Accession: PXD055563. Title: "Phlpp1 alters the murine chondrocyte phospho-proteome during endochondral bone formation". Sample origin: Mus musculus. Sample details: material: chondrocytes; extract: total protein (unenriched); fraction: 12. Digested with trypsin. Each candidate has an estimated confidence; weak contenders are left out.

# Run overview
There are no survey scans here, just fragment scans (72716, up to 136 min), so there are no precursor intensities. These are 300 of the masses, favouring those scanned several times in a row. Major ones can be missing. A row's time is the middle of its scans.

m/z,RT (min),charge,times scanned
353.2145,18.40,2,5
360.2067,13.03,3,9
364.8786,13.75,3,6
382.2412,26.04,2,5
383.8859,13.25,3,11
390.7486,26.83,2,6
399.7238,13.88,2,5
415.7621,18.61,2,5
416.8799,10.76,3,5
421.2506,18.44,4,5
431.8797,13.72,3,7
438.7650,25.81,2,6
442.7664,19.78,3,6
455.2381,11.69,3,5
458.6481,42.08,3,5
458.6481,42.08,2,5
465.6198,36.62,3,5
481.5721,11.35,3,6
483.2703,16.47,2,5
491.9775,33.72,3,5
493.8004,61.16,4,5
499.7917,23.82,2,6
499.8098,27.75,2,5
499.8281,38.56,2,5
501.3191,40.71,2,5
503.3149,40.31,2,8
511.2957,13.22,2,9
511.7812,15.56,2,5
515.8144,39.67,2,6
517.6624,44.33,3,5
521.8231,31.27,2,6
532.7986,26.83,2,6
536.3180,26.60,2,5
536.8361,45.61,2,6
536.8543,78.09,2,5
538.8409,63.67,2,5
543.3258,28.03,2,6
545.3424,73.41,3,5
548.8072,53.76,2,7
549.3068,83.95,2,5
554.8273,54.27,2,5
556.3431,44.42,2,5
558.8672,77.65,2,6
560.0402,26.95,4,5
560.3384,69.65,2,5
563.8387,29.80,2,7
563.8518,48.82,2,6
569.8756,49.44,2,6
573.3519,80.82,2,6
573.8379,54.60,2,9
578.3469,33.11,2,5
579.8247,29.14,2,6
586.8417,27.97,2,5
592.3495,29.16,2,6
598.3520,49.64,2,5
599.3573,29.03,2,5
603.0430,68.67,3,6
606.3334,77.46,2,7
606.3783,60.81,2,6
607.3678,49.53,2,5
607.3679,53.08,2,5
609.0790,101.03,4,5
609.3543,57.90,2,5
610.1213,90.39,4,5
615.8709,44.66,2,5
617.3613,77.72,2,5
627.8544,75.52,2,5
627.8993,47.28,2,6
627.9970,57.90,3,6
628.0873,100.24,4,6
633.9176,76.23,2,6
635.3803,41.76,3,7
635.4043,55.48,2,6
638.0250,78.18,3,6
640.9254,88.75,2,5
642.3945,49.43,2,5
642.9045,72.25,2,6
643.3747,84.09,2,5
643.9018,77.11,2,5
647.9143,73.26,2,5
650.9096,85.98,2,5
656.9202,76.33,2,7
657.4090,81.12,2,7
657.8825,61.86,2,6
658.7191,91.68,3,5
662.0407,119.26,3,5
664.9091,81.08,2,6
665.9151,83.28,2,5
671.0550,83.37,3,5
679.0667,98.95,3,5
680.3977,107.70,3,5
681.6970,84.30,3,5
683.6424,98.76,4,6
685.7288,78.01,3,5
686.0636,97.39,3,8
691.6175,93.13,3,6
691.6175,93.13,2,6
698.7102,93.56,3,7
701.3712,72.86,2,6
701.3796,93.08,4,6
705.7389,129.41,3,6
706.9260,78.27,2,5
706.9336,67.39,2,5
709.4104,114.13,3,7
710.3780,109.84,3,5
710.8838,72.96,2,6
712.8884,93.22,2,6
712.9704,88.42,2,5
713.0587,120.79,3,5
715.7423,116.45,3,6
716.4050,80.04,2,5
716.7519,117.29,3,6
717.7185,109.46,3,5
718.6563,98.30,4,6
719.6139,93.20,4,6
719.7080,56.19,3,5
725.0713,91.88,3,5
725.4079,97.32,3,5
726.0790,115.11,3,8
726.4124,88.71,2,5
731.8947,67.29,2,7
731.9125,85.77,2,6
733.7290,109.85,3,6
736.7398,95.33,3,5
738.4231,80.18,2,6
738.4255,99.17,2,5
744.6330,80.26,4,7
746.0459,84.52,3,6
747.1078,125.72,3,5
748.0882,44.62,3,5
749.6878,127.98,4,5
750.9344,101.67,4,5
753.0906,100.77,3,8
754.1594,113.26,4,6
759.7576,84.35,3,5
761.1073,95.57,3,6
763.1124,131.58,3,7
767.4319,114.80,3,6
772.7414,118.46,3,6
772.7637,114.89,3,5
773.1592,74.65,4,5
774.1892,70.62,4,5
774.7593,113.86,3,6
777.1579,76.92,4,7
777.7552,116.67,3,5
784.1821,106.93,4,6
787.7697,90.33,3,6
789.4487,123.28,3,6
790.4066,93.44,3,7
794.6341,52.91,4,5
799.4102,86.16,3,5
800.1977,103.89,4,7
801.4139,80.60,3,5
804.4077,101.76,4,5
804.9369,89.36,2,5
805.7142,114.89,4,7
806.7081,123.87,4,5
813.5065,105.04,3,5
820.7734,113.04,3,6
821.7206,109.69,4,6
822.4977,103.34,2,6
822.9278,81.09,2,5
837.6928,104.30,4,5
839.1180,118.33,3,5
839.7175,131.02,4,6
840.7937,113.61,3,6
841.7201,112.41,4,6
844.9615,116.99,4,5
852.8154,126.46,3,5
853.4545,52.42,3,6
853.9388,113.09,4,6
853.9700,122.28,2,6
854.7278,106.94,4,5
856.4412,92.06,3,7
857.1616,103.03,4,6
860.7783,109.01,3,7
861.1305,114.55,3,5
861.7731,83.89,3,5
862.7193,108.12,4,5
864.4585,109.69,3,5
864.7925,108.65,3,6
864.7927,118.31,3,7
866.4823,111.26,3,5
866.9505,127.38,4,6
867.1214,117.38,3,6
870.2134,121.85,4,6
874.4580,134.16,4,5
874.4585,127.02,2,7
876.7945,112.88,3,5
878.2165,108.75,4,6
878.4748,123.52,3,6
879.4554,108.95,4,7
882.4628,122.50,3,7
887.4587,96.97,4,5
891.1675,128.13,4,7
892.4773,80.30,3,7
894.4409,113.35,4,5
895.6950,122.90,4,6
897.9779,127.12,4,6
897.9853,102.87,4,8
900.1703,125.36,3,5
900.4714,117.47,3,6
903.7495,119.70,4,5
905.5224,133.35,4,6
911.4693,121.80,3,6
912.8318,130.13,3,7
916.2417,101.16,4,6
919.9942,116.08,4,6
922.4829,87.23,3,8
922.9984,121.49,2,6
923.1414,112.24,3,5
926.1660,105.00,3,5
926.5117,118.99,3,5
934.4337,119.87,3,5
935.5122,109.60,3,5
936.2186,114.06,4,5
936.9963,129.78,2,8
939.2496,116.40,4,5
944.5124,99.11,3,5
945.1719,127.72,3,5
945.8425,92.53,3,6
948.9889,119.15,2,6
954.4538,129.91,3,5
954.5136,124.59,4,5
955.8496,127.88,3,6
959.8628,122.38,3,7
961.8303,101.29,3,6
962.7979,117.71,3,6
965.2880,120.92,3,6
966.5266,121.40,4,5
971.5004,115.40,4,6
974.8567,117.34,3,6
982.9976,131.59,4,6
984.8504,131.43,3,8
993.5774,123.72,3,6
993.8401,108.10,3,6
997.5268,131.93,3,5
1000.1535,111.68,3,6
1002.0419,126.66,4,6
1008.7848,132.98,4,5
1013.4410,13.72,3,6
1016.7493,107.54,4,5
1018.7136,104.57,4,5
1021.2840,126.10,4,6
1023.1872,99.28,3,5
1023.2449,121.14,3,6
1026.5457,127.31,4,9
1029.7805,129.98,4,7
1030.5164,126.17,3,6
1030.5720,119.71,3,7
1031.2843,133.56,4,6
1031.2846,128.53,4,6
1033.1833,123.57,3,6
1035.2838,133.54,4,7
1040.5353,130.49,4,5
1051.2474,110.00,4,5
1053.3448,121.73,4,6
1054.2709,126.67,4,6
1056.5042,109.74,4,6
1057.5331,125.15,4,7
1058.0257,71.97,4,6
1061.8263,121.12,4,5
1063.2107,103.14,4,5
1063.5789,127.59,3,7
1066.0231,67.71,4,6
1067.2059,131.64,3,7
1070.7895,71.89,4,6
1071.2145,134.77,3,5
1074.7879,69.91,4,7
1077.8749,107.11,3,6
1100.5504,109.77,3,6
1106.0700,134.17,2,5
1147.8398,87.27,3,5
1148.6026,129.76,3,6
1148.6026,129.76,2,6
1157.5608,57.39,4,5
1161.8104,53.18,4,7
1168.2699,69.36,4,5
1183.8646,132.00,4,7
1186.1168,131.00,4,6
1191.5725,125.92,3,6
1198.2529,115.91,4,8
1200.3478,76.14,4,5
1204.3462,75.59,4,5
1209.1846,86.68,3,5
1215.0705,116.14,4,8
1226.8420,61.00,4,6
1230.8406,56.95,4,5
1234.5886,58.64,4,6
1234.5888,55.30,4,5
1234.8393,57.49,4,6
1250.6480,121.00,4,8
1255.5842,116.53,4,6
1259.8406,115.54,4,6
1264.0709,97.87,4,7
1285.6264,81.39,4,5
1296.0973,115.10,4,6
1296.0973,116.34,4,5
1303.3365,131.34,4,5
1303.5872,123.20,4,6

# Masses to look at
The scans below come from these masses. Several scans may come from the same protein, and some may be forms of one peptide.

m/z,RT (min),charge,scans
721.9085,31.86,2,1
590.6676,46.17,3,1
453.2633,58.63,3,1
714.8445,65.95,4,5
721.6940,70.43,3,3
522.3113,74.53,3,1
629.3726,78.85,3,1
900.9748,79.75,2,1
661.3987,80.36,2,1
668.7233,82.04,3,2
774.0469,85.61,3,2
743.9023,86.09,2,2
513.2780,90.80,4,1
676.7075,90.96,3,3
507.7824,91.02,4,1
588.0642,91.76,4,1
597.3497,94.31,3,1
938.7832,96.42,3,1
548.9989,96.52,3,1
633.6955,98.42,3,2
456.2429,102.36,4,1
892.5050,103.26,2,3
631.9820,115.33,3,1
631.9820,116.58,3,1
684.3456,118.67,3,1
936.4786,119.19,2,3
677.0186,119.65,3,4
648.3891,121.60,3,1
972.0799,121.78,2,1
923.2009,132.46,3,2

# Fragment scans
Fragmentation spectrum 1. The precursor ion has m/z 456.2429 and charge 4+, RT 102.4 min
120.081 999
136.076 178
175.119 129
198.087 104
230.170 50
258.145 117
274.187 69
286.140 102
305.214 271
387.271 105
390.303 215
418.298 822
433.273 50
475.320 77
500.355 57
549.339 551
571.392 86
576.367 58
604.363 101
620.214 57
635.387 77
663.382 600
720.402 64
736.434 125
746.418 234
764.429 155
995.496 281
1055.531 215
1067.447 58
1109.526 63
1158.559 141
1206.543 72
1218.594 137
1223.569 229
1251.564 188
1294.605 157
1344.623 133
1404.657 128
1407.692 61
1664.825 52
Sequence: no confident match

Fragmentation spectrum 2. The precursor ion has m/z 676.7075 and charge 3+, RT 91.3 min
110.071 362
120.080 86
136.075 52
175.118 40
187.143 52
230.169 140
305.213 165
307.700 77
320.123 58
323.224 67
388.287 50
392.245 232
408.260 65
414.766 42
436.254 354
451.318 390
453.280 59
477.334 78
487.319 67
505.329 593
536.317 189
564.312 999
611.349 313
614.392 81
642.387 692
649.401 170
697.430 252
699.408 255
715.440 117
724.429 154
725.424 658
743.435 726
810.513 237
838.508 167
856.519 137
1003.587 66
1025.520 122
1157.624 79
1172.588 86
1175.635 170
Sequence: [TMTpro]-SLHTLFGDELC[Carbamidomethyl]K[TMTpro]
ID confidence: 0.99
Source protein: Albumin (ALB, P02769, Bos taurus), a common contaminant
Peak identities: 110.071 immonium H, 120.080 immonium F, 305.213 cleaved tag, 320.123 int. FGD, 392.245 b1, 451.318 y1, 477.334 a2, 487.319 b2-H2O, 505.329 b2, 611.349 y2, 614.392 a3, 642.387 b3, 715.440 a4, 724.429 y3, 725.424 b4-H2O, 743.435 b4, 838.508 b5-H2O, 856.519 b5, 1003.587 b6, 1025.520 y6, 1157.624 b8-H2O, 1172.588 y7, 1175.635 b8

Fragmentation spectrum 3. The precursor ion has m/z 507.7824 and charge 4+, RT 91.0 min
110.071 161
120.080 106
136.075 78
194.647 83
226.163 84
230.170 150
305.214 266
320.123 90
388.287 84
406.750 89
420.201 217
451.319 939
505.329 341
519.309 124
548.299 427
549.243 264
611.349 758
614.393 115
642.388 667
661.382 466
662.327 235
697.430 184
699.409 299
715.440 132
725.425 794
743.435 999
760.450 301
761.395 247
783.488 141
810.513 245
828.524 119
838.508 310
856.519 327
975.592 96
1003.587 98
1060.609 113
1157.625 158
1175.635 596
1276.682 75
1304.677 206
The same neutral mass as scan 2, in a different charge state and at about the same time. Shared peaks include that scan's b2, b3, b4, b5, b6, b8, y1 and y2.
Sequence: [TMTpro]-SLHTLFGDELC[Carbamidomethyl]K[TMTpro]
ID confidence: 0.99
Source protein: Albumin (ALB, P02769, Bos taurus), a common contaminant
Peak identities: 110.071 immonium H, 120.080 immonium F, 226.163 y1²⁺, 305.214 cleaved tag, 320.123 int. FGD, 451.319 y1, 505.329 b2, 611.349 y2, 614.393 a3, 642.388 b3, 715.440 a4, 725.425 b4-H2O, 743.435 b4, 828.524 a5, 838.508 b5-H2O, 856.519 b5, 975.592 a6, 1003.587 b6, 1060.609 b7, 1157.625 b8-H2O, 1175.635 b8, 1276.682 a9, 1304.677 b9

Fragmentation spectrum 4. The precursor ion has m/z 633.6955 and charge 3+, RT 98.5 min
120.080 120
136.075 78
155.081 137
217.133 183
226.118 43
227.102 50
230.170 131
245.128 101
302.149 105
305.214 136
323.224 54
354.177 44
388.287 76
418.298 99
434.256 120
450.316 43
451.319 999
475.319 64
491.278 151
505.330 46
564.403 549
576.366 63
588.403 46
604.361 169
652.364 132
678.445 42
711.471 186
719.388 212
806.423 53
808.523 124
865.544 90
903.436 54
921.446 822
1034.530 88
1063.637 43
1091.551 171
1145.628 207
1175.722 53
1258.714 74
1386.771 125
Sequence: [TMTpro]-EGIDSDIGPFIK[TMTpro]
ID confidence: 0.99
Source protein: Tyrosine-protein kinase JAK1 (Jak1, P52332)
Peak identities: 120.080 immonium F, 155.081 int. GP, 217.133 int. PF-CO, 245.128 int. PF, 302.149 int. GPF, 305.214 cleaved tag, 434.256 b1, 451.319 y1, 491.278 b2, 564.403 y2, 576.366 a3, 604.361 b3, 711.471 y3, 719.388 b4, 806.423 b5, 808.523 y4, 865.544 y5, 903.436 b6-H2O, 921.446 b6, 1034.530 b7, 1091.551 b8

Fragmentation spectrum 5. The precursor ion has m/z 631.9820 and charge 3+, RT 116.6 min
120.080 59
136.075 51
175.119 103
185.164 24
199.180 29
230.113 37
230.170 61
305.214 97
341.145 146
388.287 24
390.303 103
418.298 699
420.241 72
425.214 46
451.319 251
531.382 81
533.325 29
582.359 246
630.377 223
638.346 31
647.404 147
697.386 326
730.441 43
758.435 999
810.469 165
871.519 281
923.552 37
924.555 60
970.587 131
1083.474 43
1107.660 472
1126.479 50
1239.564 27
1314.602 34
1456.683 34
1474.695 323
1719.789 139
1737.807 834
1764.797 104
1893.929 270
Sequence: [TMTpro]-DAFLGSFLYEYSR + a sodium ion in place of a proton (+21.982 Da) (site open)
ID confidence: 0.30
Next best: other (0.70)
Source protein: Albumin (ALB, P02769, Bos taurus), a common contaminant, if the peptide is right
Peak identities: 120.080 immonium F, 136.075 immonium Y, 175.119 y1, 305.214 cleaved tag, 420.241 b1, 425.214 y3, 638.346 b3, 1126.479 y9-NH3, 1239.564 y10-NH3, 1456.683 y12-H2O, 1474.695 y12, 1893.929 parent

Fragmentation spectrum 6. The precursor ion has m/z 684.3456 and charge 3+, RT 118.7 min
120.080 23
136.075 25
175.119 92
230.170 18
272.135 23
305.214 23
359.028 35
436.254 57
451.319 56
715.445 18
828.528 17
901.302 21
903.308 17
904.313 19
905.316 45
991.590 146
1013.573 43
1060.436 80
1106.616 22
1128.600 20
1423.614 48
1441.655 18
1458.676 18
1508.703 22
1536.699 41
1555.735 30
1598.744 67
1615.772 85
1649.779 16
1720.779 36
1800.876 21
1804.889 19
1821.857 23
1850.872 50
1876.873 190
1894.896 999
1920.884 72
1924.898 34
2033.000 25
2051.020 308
Sequence: [TMTpro]-MPC[Carbamidomethyl]TEDYLSLILNR + a sodium ion in place of a proton (+21.982 Da) (site open)
ID confidence: 0.90
Source protein: Albumin (ALB, P02769, Bos taurus), a common contaminant
Peak identities: 136.075 immonium Y, 175.119 y1, 272.135 y2-NH3, 305.214 cleaved tag, 436.254 b1, 715.445 y6, 828.528 y7, 991.590 y8, 1060.436 b6, 1106.616 y9, 1423.614 b9, 1508.703 a10, 1536.699 b10, 1598.744 y13-NH3, 1615.772 y13, 1649.779 b11, 2051.020 parent

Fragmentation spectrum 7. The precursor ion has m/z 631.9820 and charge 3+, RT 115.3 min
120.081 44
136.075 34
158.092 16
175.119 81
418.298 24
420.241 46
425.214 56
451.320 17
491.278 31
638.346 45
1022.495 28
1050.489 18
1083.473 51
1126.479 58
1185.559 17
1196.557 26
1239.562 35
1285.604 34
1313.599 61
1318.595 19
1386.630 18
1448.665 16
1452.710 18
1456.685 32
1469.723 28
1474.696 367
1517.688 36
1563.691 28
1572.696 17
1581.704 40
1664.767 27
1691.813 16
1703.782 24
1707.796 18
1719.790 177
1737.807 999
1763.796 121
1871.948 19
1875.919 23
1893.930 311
Sequence: no reliable match

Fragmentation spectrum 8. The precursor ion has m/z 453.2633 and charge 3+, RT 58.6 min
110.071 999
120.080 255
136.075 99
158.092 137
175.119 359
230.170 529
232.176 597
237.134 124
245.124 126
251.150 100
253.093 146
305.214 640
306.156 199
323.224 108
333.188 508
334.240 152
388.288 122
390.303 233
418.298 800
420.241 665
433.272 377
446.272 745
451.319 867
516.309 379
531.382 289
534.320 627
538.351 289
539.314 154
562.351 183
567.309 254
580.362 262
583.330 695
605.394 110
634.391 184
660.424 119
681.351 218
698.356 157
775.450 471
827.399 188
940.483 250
Sequence: [TMTpro]-IIEDHLASR
ID confidence: 0.99
Source protein: Histone PARylation factor 1 (Hpf1, Q8CFE2)
Peak identities: 110.071 immonium H, 158.092 y1-NH3, 175.119 y1, 245.124 y2-NH3, 251.150 int. HL, 253.093 int. DH, 305.214 cleaved tag, 333.188 y3, 390.303 a1, 418.298 b1, 446.272 y4, 531.382 b2, 583.330 y5, 660.424 b3, 698.356 y6, 775.450 b4, 827.399 y7, 940.483 y8

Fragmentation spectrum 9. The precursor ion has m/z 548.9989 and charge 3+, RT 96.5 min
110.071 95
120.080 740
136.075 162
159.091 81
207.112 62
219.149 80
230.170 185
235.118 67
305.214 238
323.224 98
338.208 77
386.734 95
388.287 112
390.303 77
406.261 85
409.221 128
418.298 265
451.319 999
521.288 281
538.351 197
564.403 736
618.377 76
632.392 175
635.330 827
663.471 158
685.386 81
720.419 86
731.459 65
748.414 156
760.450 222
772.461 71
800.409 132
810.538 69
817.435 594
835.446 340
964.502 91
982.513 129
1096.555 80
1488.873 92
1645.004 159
Sequence: [TMTpro]-TDNISFVLK[TMTpro]
ID confidence: 0.99
Source protein: Tyrosine-protein kinase JAK1 (Jak1, P52332)
Peak identities: 120.080 immonium F, 305.214 cleaved tag, 406.261 b1, 451.319 y1, 521.288 b2, 564.403 y2, 635.330 b3, 663.471 y3, 720.419 a4, 748.414 b4, 810.538 y4, 817.435 b5-H2O, 835.446 b5, 964.502 b6-H2O, 982.513 b6

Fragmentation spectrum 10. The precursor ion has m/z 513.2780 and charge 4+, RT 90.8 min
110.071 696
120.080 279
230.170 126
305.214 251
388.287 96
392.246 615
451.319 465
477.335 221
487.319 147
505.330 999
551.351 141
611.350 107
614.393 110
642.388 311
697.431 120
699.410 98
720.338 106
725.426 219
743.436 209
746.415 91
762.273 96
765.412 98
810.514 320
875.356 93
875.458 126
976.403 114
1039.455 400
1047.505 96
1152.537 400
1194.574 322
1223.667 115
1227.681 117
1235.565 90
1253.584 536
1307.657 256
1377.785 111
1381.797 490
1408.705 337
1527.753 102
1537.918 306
Relative to scan 2, the neutral mass is about 21.98 Da heavier. Recurring here: that scan's b1, b2, b3, b4, y1 and y2. Moved by the same mass: that scan's y6 to 1047.505, y7 to 1194.574.
Sequence: [TMTpro]-SLHTLFGDELC[Carbamidomethyl]K[TMTpro] plus a sodium ion in place of a proton (+21.982 Da), site not determined
ID confidence: 0.90
Source protein: Albumin (ALB, P02769, Bos taurus), a common contaminant
Peak identities: 110.071 immonium H, 120.080 immonium F, 305.214 cleaved tag, 392.246 b1, 451.319 y1, 477.335 a2, 487.319 b2-H2O, 505.330 b2, 611.350 y2, 614.393 a3, 642.388 b3, 725.426 b4-H2O, 743.436 b4, 875.458 y4, 1047.505 y6, 1194.574 y7, 1307.657 y8, 1408.705 y9, 1527.753 y10-H2O

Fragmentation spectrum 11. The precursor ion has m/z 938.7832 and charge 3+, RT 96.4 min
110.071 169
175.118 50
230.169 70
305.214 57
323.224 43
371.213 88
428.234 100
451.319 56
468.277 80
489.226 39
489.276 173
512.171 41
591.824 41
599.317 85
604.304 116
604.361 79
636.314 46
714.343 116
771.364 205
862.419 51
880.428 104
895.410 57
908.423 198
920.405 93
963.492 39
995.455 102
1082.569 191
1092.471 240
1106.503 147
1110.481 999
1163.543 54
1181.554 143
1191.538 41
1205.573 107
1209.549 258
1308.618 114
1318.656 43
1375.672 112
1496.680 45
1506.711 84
Sequence: [TMTpro]-YMN[Deamidated]GHSDVVMGLVSVNSDDLNSR
ID confidence: 0.99
Source protein: Cystathionine gamma-lyase (Cth, Q8VCN5)
Peak identities: 110.071 immonium H, 175.118 y1, 305.214 cleaved tag, 468.277 b1, 489.226 b6-H2O²⁺, 489.276 y4, 599.317 b2, 604.304 y5, 714.343 b3, 771.364 b4, 880.428 a5, 908.423 b5, 920.405 y8, 995.455 b6, 1092.471 b7-H2O, 1106.503 y10, 1110.481 b7, 1163.543 b19²⁺, 1181.554 a8, 1191.538 b8-H2O, 1205.573 y11, 1209.549 b8, 1308.618 b9, 1318.656 y12, 1375.672 y13, 1496.680 b11, 1506.711 y14

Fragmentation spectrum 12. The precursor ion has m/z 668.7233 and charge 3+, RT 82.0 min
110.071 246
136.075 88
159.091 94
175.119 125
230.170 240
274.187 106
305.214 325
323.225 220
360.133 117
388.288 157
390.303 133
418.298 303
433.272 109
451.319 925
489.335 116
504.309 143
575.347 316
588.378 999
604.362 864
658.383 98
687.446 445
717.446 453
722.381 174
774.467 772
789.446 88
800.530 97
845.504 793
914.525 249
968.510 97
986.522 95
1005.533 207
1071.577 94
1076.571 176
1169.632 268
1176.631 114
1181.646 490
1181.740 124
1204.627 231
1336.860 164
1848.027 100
Sequence: [TMTpro]-LADIGAC[Carbamidomethyl]AQIVHK[TMTpro]
ID confidence: 0.99
Source protein: Cystathionine gamma-lyase (Cth, Q8VCN5)
Peak identities: 110.071 immonium H, 305.214 cleaved tag, 360.133 int. C[Carbamidomethyl]AQ, 390.303 a1, 418.298 b1, 451.319 y1, 489.335 b2, 588.378 y2, 604.362 b3, 687.446 y3, 717.446 b4, 774.467 b5, 800.530 y4, 845.504 b6, 1005.533 b7, 1076.571 b8, 1176.631 a9, 1204.627 b9

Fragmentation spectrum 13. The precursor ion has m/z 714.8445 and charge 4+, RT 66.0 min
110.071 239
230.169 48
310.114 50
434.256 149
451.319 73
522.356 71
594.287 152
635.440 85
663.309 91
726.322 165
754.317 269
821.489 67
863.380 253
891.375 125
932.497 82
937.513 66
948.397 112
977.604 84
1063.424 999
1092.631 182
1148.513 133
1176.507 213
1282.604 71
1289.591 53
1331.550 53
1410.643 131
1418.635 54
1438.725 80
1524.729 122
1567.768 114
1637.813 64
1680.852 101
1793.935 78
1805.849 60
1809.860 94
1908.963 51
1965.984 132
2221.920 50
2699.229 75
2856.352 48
Sequence: [TMTpro]-EC[Carbamidomethyl]C[Carbamidomethyl]HGDLLEC[Carbamidomethyl]ADDRADLAK[TMTpro]
ID confidence: 0.99
Source protein: Albumin (ALB, P02769, Bos taurus), a common contaminant
Peak identities: 110.071 immonium H, 310.114 int. HGD, 434.256 b1, 451.319 y1, 522.356 y2, 594.287 b2, 635.440 y3, 726.322 a3, 754.317 b3, 863.380 a4, 891.375 b4, 948.397 b5, 977.604 y6, 1063.424 b6, 1092.631 y7, 1148.513 a7, 1176.507 b7, 1289.591 b8, 1418.635 b9, 1438.725 y10, 1567.768 y11, 1680.852 y12, 1793.935 y13, 1908.963 y14, 1965.984 y15, 2221.920 b16, 2856.352 parent

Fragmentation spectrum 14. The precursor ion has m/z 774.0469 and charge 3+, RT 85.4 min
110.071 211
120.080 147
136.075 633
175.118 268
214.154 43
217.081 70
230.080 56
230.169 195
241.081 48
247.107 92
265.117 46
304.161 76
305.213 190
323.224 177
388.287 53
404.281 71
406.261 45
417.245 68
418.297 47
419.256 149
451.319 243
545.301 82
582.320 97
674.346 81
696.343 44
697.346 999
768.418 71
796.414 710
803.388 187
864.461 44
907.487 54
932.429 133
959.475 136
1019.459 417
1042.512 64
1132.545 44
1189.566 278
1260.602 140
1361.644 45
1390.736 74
Sequence: [TMTpro]-NYDVYTAGLSEEEQLER
ID confidence: 0.99
Source protein: Rhomboid-related protein 4 (Rhbdd1, Q8BHC7)
Peak identities: 136.075 immonium Y, 175.118 y1, 217.081 int. SE, 247.107 int. YT-H2O, 265.117 int. YT, 304.161 y2, 305.213 cleaved tag, 417.245 y3, 419.256 b1, 545.301 y4, 582.320 b2, 674.346 y5, 697.346 b3, 768.418 a4, 796.414 b4, 803.388 y6, 932.429 y7, 959.475 b5, 1019.459 y8, 1042.512 b6-H2O, 1132.545 y9, 1189.566 y10, 1260.602 y11, 1361.644 y12

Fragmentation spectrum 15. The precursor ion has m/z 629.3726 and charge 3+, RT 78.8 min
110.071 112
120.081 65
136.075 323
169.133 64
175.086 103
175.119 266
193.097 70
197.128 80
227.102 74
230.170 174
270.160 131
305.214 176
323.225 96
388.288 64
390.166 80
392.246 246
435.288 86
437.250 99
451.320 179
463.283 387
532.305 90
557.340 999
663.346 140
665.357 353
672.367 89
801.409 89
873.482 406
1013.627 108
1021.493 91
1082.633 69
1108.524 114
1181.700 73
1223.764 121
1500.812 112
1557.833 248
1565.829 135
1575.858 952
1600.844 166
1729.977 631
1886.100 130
Sequence: [TMTpro]-FK[TMTpro]EPLPEYVR
ID confidence: 0.90
Source protein: RNA-binding protein NOB1 (Nob1, Q8BW10)
Peak identities: 120.081 immonium F, 136.075 immonium Y, 175.119 y1, 305.214 cleaved tag, 437.250 y3, 663.346 y5, 873.482 y7, 1013.627 b3, 1223.764 b5, 1886.100 parent

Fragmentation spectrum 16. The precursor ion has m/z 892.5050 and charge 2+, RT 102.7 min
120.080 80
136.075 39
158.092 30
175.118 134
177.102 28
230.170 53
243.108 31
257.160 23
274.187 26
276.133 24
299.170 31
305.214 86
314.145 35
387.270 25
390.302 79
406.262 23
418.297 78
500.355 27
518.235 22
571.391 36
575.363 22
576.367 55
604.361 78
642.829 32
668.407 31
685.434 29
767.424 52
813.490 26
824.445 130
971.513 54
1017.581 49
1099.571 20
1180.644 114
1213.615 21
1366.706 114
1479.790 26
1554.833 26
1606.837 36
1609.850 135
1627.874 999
Sequence: [TMTpro]-LGEYGFQNALIVR
ID confidence: 0.95
Source protein: Albumin (ALB, P02769, Bos taurus), a common contaminant
Peak identities: 120.080 immonium F, 136.075 immonium Y, 158.092 y1-NH3, 175.118 y1, 243.108 int. QN, 257.160 y2-NH3, 274.187 y2, 276.133 int. FQ, 299.170 int. NAL, 305.214 cleaved tag, 314.145 int. QNA, 387.270 y3, 390.302 a1, 418.297 b1, 500.355 y4, 571.391 y5, 576.367 a3, 604.361 b3, 668.407 y6-NH3, 685.434 y6, 767.424 b4, 813.490 y7, 824.445 b5, 971.513 b6, 1017.581 y9, 1099.571 b7, 1180.644 y10, 1213.615 b8, 1366.706 y12

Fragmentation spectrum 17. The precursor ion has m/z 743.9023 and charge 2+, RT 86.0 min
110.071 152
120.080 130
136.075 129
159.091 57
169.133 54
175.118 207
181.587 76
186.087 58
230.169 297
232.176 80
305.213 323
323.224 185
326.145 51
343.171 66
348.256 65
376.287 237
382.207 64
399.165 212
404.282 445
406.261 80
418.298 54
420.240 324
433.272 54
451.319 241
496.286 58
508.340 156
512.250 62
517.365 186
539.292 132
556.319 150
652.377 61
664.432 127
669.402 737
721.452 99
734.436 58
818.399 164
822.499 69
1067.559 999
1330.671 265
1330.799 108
Sequence: [TMTpro]-DPWDLPVGQR
ID confidence: 0.90
Source protein: Carbohydrate sulfotransferase 14 (Chst14, Q80V53)
Peak identities: 159.091 immonium W, 175.118 y1, 186.087 int. GQ, 305.213 cleaved tag, 343.171 y3-NH3, 382.207 int. PVGQ, 399.165 int. PWD, 420.240 b1, 512.250 int. PWDL, 539.292 y5-NH3, 556.319 y5, 652.377 y6-NH3, 669.402 y6, 818.399 b4, 1067.559 y9

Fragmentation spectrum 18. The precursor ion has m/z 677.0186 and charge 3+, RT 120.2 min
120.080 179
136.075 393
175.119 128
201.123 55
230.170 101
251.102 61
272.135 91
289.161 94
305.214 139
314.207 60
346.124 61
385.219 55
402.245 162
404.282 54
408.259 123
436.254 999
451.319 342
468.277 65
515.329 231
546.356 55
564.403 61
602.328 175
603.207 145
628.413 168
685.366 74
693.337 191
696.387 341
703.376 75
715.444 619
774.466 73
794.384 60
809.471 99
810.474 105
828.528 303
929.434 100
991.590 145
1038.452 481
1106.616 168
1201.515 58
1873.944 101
Against scan 6, this peptide measures about 21.98 Da lighter. Recurring here: scan 6's b1, y1, y6, y7, y8 and y9. Moved by the same mass: that scan's b6 to 1038.452.
Sequence: [TMTpro]-MPC[Carbamidomethyl]TEDYLSLILNR
ID confidence: 0.99
Source protein: Albumin (ALB, P02769, Bos taurus), a common contaminant
Peak identities: 136.075 immonium Y, 175.119 y1, 201.123 int. LS, 272.135 y2-NH3, 289.161 y2, 305.214 cleaved tag, 314.207 int. LSL, 346.124 int. TED, 385.219 y3-NH3, 402.245 y3, 408.259 a1, 436.254 b1, 515.329 y4, 603.207 int. PC[Carbamidomethyl]TED, 628.413 y5, 693.337 b3, 715.444 y6, 794.384 b4, 828.528 y7, 991.590 y8, 1038.452 b6, 1106.616 y9, 1201.515 b7

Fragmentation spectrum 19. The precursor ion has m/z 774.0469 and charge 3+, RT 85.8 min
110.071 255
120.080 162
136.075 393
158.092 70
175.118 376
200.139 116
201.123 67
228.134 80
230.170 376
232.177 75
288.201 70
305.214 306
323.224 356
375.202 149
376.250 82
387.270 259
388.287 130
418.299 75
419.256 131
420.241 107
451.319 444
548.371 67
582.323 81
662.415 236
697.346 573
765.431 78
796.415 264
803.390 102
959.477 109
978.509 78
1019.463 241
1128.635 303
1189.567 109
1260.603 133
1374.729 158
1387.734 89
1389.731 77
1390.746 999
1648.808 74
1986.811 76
Same precursor as scan 14 and at about the same time. Shared peaks include that scan's b3, b4, b5, y1, y6, y8, y10 and y11.
Sequence: [TMTpro]-NYDVYTAGLSEEEQLER
ID confidence: 0.99
Source protein: Rhomboid-related protein 4 (Rhbdd1, Q8BHC7)
Peak identities: 136.075 immonium Y, 158.092 y1-NH3, 175.118 y1, 305.214 cleaved tag, 419.256 b1, 582.323 b2, 697.346 b3, 796.415 b4, 803.390 y6, 959.477 b5, 1019.463 y8, 1189.567 y10, 1260.603 y11

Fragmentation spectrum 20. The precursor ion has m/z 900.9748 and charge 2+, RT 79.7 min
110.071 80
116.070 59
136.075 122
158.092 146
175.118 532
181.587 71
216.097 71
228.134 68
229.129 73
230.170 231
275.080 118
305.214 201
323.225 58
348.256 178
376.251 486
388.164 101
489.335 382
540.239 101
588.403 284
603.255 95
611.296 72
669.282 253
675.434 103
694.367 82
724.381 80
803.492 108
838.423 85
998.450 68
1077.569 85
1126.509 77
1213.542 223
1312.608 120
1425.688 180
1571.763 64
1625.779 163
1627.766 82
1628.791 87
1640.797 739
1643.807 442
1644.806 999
Sequence: [TMTpro]-ALVSQC[Carbamidomethyl]NLYMAAR
ID confidence: 0.99
Source protein: Cysteine--tRNA ligase, cytoplasmic (Cars1, Q9ER72)
Peak identities: 136.075 immonium Y, 158.092 y1-NH3, 175.118 y1, 216.097 int. SQ, 228.134 int. NL, 229.129 y2-NH3, 275.080 int. C[Carbamidomethyl]N, 305.214 cleaved tag, 348.256 a1, 376.251 b1, 388.164 int. C[Carbamidomethyl]NL, 489.335 b2, 588.403 b3, 611.296 y5, 675.434 b4, 724.381 y6, 803.492 b5, 838.423 y7, 998.450 y8, 1077.569 b7, 1126.509 y9, 1213.542 y10, 1312.608 y11, 1425.688 y12

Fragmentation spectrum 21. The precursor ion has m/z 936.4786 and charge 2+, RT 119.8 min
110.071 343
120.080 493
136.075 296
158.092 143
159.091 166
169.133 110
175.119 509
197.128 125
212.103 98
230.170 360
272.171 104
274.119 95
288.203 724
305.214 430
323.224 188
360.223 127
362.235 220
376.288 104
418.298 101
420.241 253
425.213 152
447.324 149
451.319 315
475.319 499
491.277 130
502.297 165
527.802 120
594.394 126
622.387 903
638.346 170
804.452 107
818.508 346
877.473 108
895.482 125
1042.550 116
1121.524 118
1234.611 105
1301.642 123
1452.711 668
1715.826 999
Sequence: [TMTpro]-DAFLGSFLYEYSR
ID confidence: 0.99
Source protein: Albumin (ALB, P02769, Bos taurus), a common contaminant
Peak identities: 120.080 immonium F, 136.075 immonium Y, 158.092 y1-NH3, 175.119 y1, 305.214 cleaved tag, 420.241 b1, 425.213 y3, 491.277 b2, 638.346 b3, 877.473 b6-H2O, 895.482 b6, 1042.550 b7, 1121.524 y9, 1234.611 y10, 1452.711 y12

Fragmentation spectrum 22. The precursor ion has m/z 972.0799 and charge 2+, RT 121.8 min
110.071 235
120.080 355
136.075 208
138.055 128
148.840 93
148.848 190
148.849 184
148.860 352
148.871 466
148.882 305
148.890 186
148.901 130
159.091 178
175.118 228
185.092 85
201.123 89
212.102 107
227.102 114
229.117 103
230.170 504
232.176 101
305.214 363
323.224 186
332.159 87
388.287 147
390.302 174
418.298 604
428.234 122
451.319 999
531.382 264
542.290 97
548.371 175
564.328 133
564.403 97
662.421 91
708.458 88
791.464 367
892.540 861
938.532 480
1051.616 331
Sequence: [TMTpro]-LIMEFLPSGSLK[TMTpro]
ID confidence: 0.99
Source protein: Tyrosine-protein kinase JAK1 (Jak1, P52332)
Peak identities: 120.080 immonium F, 185.092 int. PS, 201.123 int. SL, 305.214 cleaved tag, 390.302 a1, 418.298 b1, 451.319 y1, 531.382 b2, 564.403 y2, 662.421 b3, 708.458 y4, 791.464 b4, 892.540 y6, 938.532 b5, 1051.616 b6

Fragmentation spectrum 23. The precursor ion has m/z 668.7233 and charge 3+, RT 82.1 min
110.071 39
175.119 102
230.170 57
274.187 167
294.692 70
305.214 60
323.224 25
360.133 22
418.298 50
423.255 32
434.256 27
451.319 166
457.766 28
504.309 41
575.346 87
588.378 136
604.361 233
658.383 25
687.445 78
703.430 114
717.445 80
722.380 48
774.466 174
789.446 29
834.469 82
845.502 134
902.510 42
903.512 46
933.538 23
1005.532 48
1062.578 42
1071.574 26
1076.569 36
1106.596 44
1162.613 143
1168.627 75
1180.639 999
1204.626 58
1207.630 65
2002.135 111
The same precursor as scan 12 and at about the same time. The peaks in common include that scan's b5, b6, b7, b8, b9, y1, y2 and y3.
Sequence: [TMTpro]-LADIGAC[Carbamidomethyl]AQIVHK[TMTpro]
ID confidence: 0.99
Source protein: Cystathionine gamma-lyase (Cth, Q8VCN5)
Peak identities: 110.071 immonium H, 294.692 y2²⁺, 305.214 cleaved tag, 360.133 int. C[Carbamidomethyl]AQ, 418.298 b1, 451.319 y1, 588.378 y2, 604.361 b3, 687.445 y3, 717.445 b4, 774.466 b5, 845.502 b6, 1005.532 b7, 1076.569 b8, 1204.626 b9
Apparently also in the isolation window: [TMTpro]-EGLVMVEVR, charge 2, m/z 668.39; its peaks: 175.119 y1, 274.187 y2, 703.430 b4, 834.469 b5, 902.510 y8, 933.538 b6, 1062.578 b7

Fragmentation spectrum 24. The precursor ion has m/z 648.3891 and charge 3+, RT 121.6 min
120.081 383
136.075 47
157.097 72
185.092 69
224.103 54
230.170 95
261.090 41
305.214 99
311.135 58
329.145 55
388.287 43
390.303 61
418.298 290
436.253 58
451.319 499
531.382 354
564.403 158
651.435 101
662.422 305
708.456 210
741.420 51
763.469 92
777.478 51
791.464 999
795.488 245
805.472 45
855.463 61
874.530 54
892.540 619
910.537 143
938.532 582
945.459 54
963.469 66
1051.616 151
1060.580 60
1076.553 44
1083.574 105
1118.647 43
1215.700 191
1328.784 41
The same neutral mass as scan 22, in a different charge state and at about the same time. Recurring here: that scan's b3, b4, b5, b6, y1, y2, y4 and y6.
Sequence: [TMTpro]-LIMEFLPSGSLK[TMTpro]
ID confidence: 0.99
Source protein: Tyrosine-protein kinase JAK1 (Jak1, P52332)
Peak identities: 120.081 immonium F, 157.097 int. PS-CO, 185.092 int. PS, 261.090 int. ME, 305.214 cleaved tag, 329.145 int. PSGS, 390.303 a1, 418.298 b1, 451.319 y1, 531.382 b2, 564.403 y2, 651.435 y3, 662.422 b3, 708.456 y4, 763.469 a4, 777.478 y5-H2O, 791.464 b4, 795.488 y5, 874.530 y6-H2O, 892.540 y6, 910.537 a5, 938.532 b5, 1051.616 b6

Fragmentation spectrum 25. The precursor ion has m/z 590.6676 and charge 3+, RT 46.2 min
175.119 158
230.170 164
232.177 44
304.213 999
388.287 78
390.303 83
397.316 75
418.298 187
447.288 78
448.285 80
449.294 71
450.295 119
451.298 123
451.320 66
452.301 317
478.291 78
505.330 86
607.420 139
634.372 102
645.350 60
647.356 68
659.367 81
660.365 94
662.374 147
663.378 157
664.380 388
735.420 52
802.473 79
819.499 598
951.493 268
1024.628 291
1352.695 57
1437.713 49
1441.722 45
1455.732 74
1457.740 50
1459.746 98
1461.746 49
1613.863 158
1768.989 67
Sequence: [TMTpro]-LSETTDPDK[TMTpro]R
ID confidence: 0.99
Source protein: Cysteine--tRNA ligase, cytoplasmic (Cars1, Q9ER72)
Peak identities: 175.119 y1, 304.213 y2²⁺, 390.303 a1, 418.298 b1, 505.330 b2, 607.420 y2, 634.372 b3, 735.420 b4, 802.473 y4-NH3, 819.499 y4, 951.493 b6, 1352.695 y9

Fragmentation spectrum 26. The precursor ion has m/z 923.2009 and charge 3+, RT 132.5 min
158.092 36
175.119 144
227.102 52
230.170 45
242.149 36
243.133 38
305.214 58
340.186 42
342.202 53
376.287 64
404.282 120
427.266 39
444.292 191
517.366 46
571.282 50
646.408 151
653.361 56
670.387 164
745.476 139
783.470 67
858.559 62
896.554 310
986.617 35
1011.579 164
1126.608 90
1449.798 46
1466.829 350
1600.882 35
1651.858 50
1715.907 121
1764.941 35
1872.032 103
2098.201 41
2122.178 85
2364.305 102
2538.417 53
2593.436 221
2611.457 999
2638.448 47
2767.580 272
Sequence: [TMTpro]-VLEVLQLSDALRDDILPELGVR
ID confidence: 0.99
Source protein: Cysteine--tRNA ligase, cytoplasmic (Cars1, Q9ER72)
Peak identities: 158.092 y1-NH3, 175.119 y1, 227.102 int. PE, 242.149 int. LQ, 243.133 int. LE, 305.214 cleaved tag, 340.186 int. LPE, 342.202 int. LEV, 376.287 a1, 404.282 b1, 427.266 y4-NH3, 444.292 y4, 517.366 b2, 646.408 b3, 653.361 y6-NH3, 670.387 y6, 745.476 b4, 783.470 y7, 858.559 b5, 896.554 y8, 986.617 b6, 1011.579 y9, 1126.608 y10, 1449.798 y13-NH3, 1466.829 y13, 1651.858 y15-NH3, 1764.941 y16-NH3, 1872.032 b14, 2098.201 b16, 2122.178 y19, 2364.305 y21, 2767.580 parent

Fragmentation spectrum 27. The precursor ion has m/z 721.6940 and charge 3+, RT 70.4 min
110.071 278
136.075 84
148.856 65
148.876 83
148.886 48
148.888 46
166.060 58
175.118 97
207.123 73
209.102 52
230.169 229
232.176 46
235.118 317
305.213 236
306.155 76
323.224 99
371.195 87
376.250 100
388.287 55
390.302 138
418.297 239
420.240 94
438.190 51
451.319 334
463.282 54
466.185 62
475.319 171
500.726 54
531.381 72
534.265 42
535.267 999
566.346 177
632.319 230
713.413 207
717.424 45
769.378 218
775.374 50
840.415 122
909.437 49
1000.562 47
Sequence: [TMTpro]-DDPHAC[Carbamidomethyl]YSTVFDK[TMTpro]
ID confidence: 0.99
Source protein: Albumin (ALB, P02769, Bos taurus), a common contaminant
Peak identities: 110.071 immonium H, 136.075 immonium Y, 207.123 int. PH-CO, 209.102 int. HA, 235.118 int. PH, 305.213 cleaved tag, 306.155 int. PHA, 420.240 b1, 451.319 y1, 466.185 int. PHAC[Carbamidomethyl], 500.726 b6²⁺, 535.267 b2, 566.346 y2, 632.319 b3, 713.413 y3, 769.378 b4, 840.415 b5, 1000.562 y6

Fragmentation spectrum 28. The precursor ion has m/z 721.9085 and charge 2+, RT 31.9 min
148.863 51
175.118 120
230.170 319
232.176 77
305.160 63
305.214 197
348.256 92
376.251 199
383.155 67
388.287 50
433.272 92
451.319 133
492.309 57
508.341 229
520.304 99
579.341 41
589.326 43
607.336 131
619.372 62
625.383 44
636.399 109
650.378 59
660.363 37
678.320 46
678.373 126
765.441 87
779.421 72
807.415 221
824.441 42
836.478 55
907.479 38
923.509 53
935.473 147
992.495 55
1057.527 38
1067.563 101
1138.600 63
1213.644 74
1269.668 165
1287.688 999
Sequence: [TMTpro]-AGSSAEQGK[TMTpro]
ID confidence: 0.99
Source protein: a variant or close relative of Cysteine--tRNA ligase, cytoplasmic (Cars1, Q9ER72)
Peak identities: 305.214 cleaved tag, 348.256 a1, 376.251 b1, 433.272 b2, 451.319 y1, 492.309 a3, 508.341 y2, 520.304 b3, 579.341 a4, 589.326 b4-H2O, 607.336 b4, 619.372 y3-NH3, 636.399 y3, 650.378 a5, 660.363 b5-H2O, 678.373 b5, 765.441 y4, 779.421 a6, 807.415 b6, 836.478 y5, 907.479 a7, 923.509 y6, 935.473 b7, 992.495 b8, 1067.563 y8

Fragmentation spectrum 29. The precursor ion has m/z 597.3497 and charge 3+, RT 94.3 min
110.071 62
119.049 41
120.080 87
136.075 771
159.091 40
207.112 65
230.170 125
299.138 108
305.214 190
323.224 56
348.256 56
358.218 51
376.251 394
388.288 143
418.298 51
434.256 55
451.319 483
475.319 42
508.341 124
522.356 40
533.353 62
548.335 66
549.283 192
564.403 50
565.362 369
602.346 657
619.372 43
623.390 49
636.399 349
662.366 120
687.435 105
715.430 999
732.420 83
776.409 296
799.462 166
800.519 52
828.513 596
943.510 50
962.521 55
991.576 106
Sequence: [TMTpro]-APELLYYANK[TMTpro]
ID confidence: 0.99
Source protein: Albumin (ALB, P02769, Bos taurus), a common contaminant
Peak identities: 136.075 immonium Y, 305.214 cleaved tag, 348.256 a1, 376.251 b1, 451.319 y1, 548.335 y2-NH3, 565.362 y2, 602.346 b3, 619.372 y3-NH3, 636.399 y3, 687.435 a4, 715.430 b4, 799.462 y4, 800.519 a5, 828.513 b5, 962.521 y5, 991.576 b6

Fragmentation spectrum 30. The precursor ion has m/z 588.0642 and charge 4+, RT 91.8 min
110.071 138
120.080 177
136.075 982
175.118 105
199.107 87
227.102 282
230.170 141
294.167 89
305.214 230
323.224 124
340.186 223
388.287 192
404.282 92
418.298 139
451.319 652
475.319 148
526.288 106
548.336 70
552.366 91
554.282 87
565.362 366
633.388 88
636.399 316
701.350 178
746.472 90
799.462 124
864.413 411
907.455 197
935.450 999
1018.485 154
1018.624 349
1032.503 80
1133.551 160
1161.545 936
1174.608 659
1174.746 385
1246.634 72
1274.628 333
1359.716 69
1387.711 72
Compared with scan 29, the neutral mass is about 559.20 Da heavier. Recurring here: scan 29's y1, y2, y3 and y4. Shifted by that mass: scan 29's b1 to 935.450 (b7 here), b3 to 1161.545 (b9 here), b4 to 1274.628 (b10 here), b5 to 1387.711 (b11 here).
Sequence: RHPYFYAPELLYYANK[TMTpro]
ID confidence: 0.99
Source protein: Albumin (ALB, P02769, Bos taurus), a common contaminant
Peak identities: 110.071 immonium H, 120.080 immonium F, 136.075 immonium Y, 199.107 int. PE-CO, 227.102 int. PE, 294.167 b2, 305.214 cleaved tag, 340.186 int. PEL, 451.319 y1, 526.288 a4, 548.336 y2-NH3, 554.282 b4, 565.362 y2, 636.399 y3, 701.350 b5, 799.462 y4, 864.413 b6, 907.455 a7, 935.450 b7, 1032.503 b8, 1133.551 a9, 1161.545 b9, 1246.634 a10, 1274.628 b10, 1359.716 a11, 1387.711 b11

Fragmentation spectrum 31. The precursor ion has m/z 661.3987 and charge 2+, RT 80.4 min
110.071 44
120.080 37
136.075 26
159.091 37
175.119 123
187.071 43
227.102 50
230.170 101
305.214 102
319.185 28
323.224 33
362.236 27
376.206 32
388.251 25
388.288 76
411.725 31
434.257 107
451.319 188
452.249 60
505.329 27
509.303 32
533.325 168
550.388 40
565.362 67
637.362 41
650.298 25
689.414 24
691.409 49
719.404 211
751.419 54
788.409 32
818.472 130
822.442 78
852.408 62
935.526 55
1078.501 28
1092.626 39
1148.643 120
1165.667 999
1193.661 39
Relative to scan 16, the neutral mass is about 462.21 Da lighter. Recurring here: scan 16's y1. Moved by the same mass: that scan's b5 to 362.236 (b1 here), b6 to 509.303 (b2 here), b7 to 637.362 (b3 here).
Sequence: [TMTpro]-GFQNALIVR
ID confidence: 0.75
Next best: [TMTpro]-GFQNAILVR (0.15)
These differ only by I and L, which have the same mass.
Source protein: Albumin (ALB, P02769, Bos taurus), a common contaminant
Peak identities (first sequence): 120.080 immonium F, 175.119 y1, 305.214 cleaved tag, 362.236 b1, 509.303 b2, 637.362 b3, 822.442 b5, 935.526 b6

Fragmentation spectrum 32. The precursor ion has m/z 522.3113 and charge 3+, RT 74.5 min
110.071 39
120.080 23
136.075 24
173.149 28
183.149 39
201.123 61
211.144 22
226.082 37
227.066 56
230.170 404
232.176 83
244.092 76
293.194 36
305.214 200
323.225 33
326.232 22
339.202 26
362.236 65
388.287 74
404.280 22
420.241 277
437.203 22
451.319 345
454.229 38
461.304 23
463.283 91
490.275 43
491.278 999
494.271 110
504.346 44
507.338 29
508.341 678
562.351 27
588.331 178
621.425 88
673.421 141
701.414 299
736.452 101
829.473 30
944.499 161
Sequence: [TMTpro]-DAPLQDIGK[TMTpro]
ID confidence: 0.99
Source protein: RNA-binding protein NOB1 (Nob1, Q8BW10)
Peak identities: 183.149 int. PL-CO, 211.144 int. PL, 244.092 int. QD, 305.214 cleaved tag, 339.202 int. PLQ, 420.241 b1, 451.319 y1, 454.229 int. PLQD, 463.283 a2, 491.278 b2, 508.341 y2, 588.331 b3, 621.425 y3, 673.421 a4, 701.414 b4, 736.452 y4, 829.473 b5, 944.499 b6

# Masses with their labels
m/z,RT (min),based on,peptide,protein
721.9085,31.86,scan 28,[TMTpro]-AGSSAEQGK[TMTpro],a variant or close relative of Cars1
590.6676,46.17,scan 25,[TMTpro]-LSETTDPDK[TMTpro]R,Cars1
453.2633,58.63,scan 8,[TMTpro]-IIEDHLASR,Hpf1
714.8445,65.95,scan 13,[TMTpro]-EC[Carbamidomethyl]C[Carbamidomethyl]HGDLLEC[Carbamidomethyl]ADDRADLAK[TMTpro],"ALB of Bos taurus, a contaminant"
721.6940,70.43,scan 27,[TMTpro]-DDPHAC[Carbamidomethyl]YSTVFDK[TMTpro],"ALB of Bos taurus, a contaminant"
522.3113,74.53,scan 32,[TMTpro]-DAPLQDIGK[TMTpro],Nob1
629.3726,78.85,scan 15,[TMTpro]-FK[TMTpro]EPLPEYVR,Nob1
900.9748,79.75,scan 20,[TMTpro]-ALVSQC[Carbamidomethyl]NLYMAAR,Cars1
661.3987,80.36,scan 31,[TMTpro]-GFQNALIVR (I or L uncertain),"ALB of Bos taurus, a contaminant"
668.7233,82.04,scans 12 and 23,[TMTpro]-LADIGAC[Carbamidomethyl]AQIVHK[TMTpro],Cth
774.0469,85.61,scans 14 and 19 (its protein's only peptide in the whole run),[TMTpro]-NYDVYTAGLSEEEQLER,Rhbdd1 (rests on one peptide)
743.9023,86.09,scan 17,[TMTpro]-DPWDLPVGQR,Chst14
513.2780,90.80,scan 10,"[TMTpro]-SLHTLFGDELC[Carbamidomethyl]K[TMTpro] and a sodium ion in place of a proton (+21.982 Da), position not fixed by the fragments","ALB of Bos taurus, a contaminant"
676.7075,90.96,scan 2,[TMTpro]-SLHTLFGDELC[Carbamidomethyl]K[TMTpro],"ALB of Bos taurus, a contaminant"
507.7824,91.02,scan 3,[TMTpro]-SLHTLFGDELC[Carbamidomethyl]K[TMTpro],"ALB of Bos taurus, a contaminant"
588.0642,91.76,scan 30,RHPYFYAPELLYYANK[TMTpro],"ALB of Bos taurus, a contaminant"
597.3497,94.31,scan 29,[TMTpro]-APELLYYANK[TMTpro],"ALB of Bos taurus, a contaminant"
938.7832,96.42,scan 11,[TMTpro]-YMN[Deamidated]GHSDVVMGLVSVNSDDLNSR,Cth
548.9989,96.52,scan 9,[TMTpro]-TDNISFVLK[TMTpro],Jak1
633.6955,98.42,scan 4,[TMTpro]-EGIDSDIGPFIK[TMTpro],Jak1
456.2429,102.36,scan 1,unlabelled,-
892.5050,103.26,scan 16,[TMTpro]-LGEYGFQNALIVR,"ALB of Bos taurus, a contaminant"
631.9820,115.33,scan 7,unlabelled,-
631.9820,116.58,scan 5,"[TMTpro]-DAFLGSFLYEYSR, carrying a sodium ion in place of a proton (+21.982 Da) at an undetermined site (only a guess)","ALB of Bos taurus, a contaminant, if the peptide is right"
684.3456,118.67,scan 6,[TMTpro]-MPC[Carbamidomethyl]TEDYLSLILNR with a sodium ion in place of a proton (+21.982 Da) (unlocalised),"ALB of Bos taurus, a contaminant"
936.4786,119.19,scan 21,[TMTpro]-DAFLGSFLYEYSR,"ALB of Bos taurus, a contaminant"
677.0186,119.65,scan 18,[TMTpro]-MPC[Carbamidomethyl]TEDYLSLILNR,"ALB of Bos taurus, a contaminant"
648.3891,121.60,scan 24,[TMTpro]-LIMEFLPSGSLK[TMTpro],Jak1
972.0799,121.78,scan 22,[TMTpro]-LIMEFLPSGSLK[TMTpro],Jak1
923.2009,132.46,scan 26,[TMTpro]-VLEVLQLSDALRDDILPELGVR,Cars1

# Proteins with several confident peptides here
- Scans 2, 3, 6, 10, 13, 16, 18, 21, 27, 29, 30 and 31: 9 peptides of Albumin (ALB, P02769, Bos taurus), a common contaminant. These scans cover residues 89-100, 168-183, 267-285, 347-359, 387-399, 421-433 and 469-482 of its 607 residues. Scan 5 may belong here too.
- Scans 4, 9, 22 and 24: 3 peptides of Tyrosine-protein kinase JAK1 (Jak1, P52332). These scans cover residues 532-540, 724-735 and 953-964 of its 1153 residues.
- Scans 11, 12 and 23: 2 peptides of Cystathionine gamma-lyase (Cth, Q8VCN5). These scans cover residues 165-177 and 212-234 of its 398 residues.
- Scans 15 and 32: 2 peptides of RNA-binding protein NOB1 (Nob1, Q8BW10). These scans cover residues 17-25 and 55-64 of its 403 residues.
- Scans 20, 25, 26 and 28: 4 peptides of Cysteine--tRNA ligase, cytoplasmic (Cars1, Q9ER72) or of its close relatives.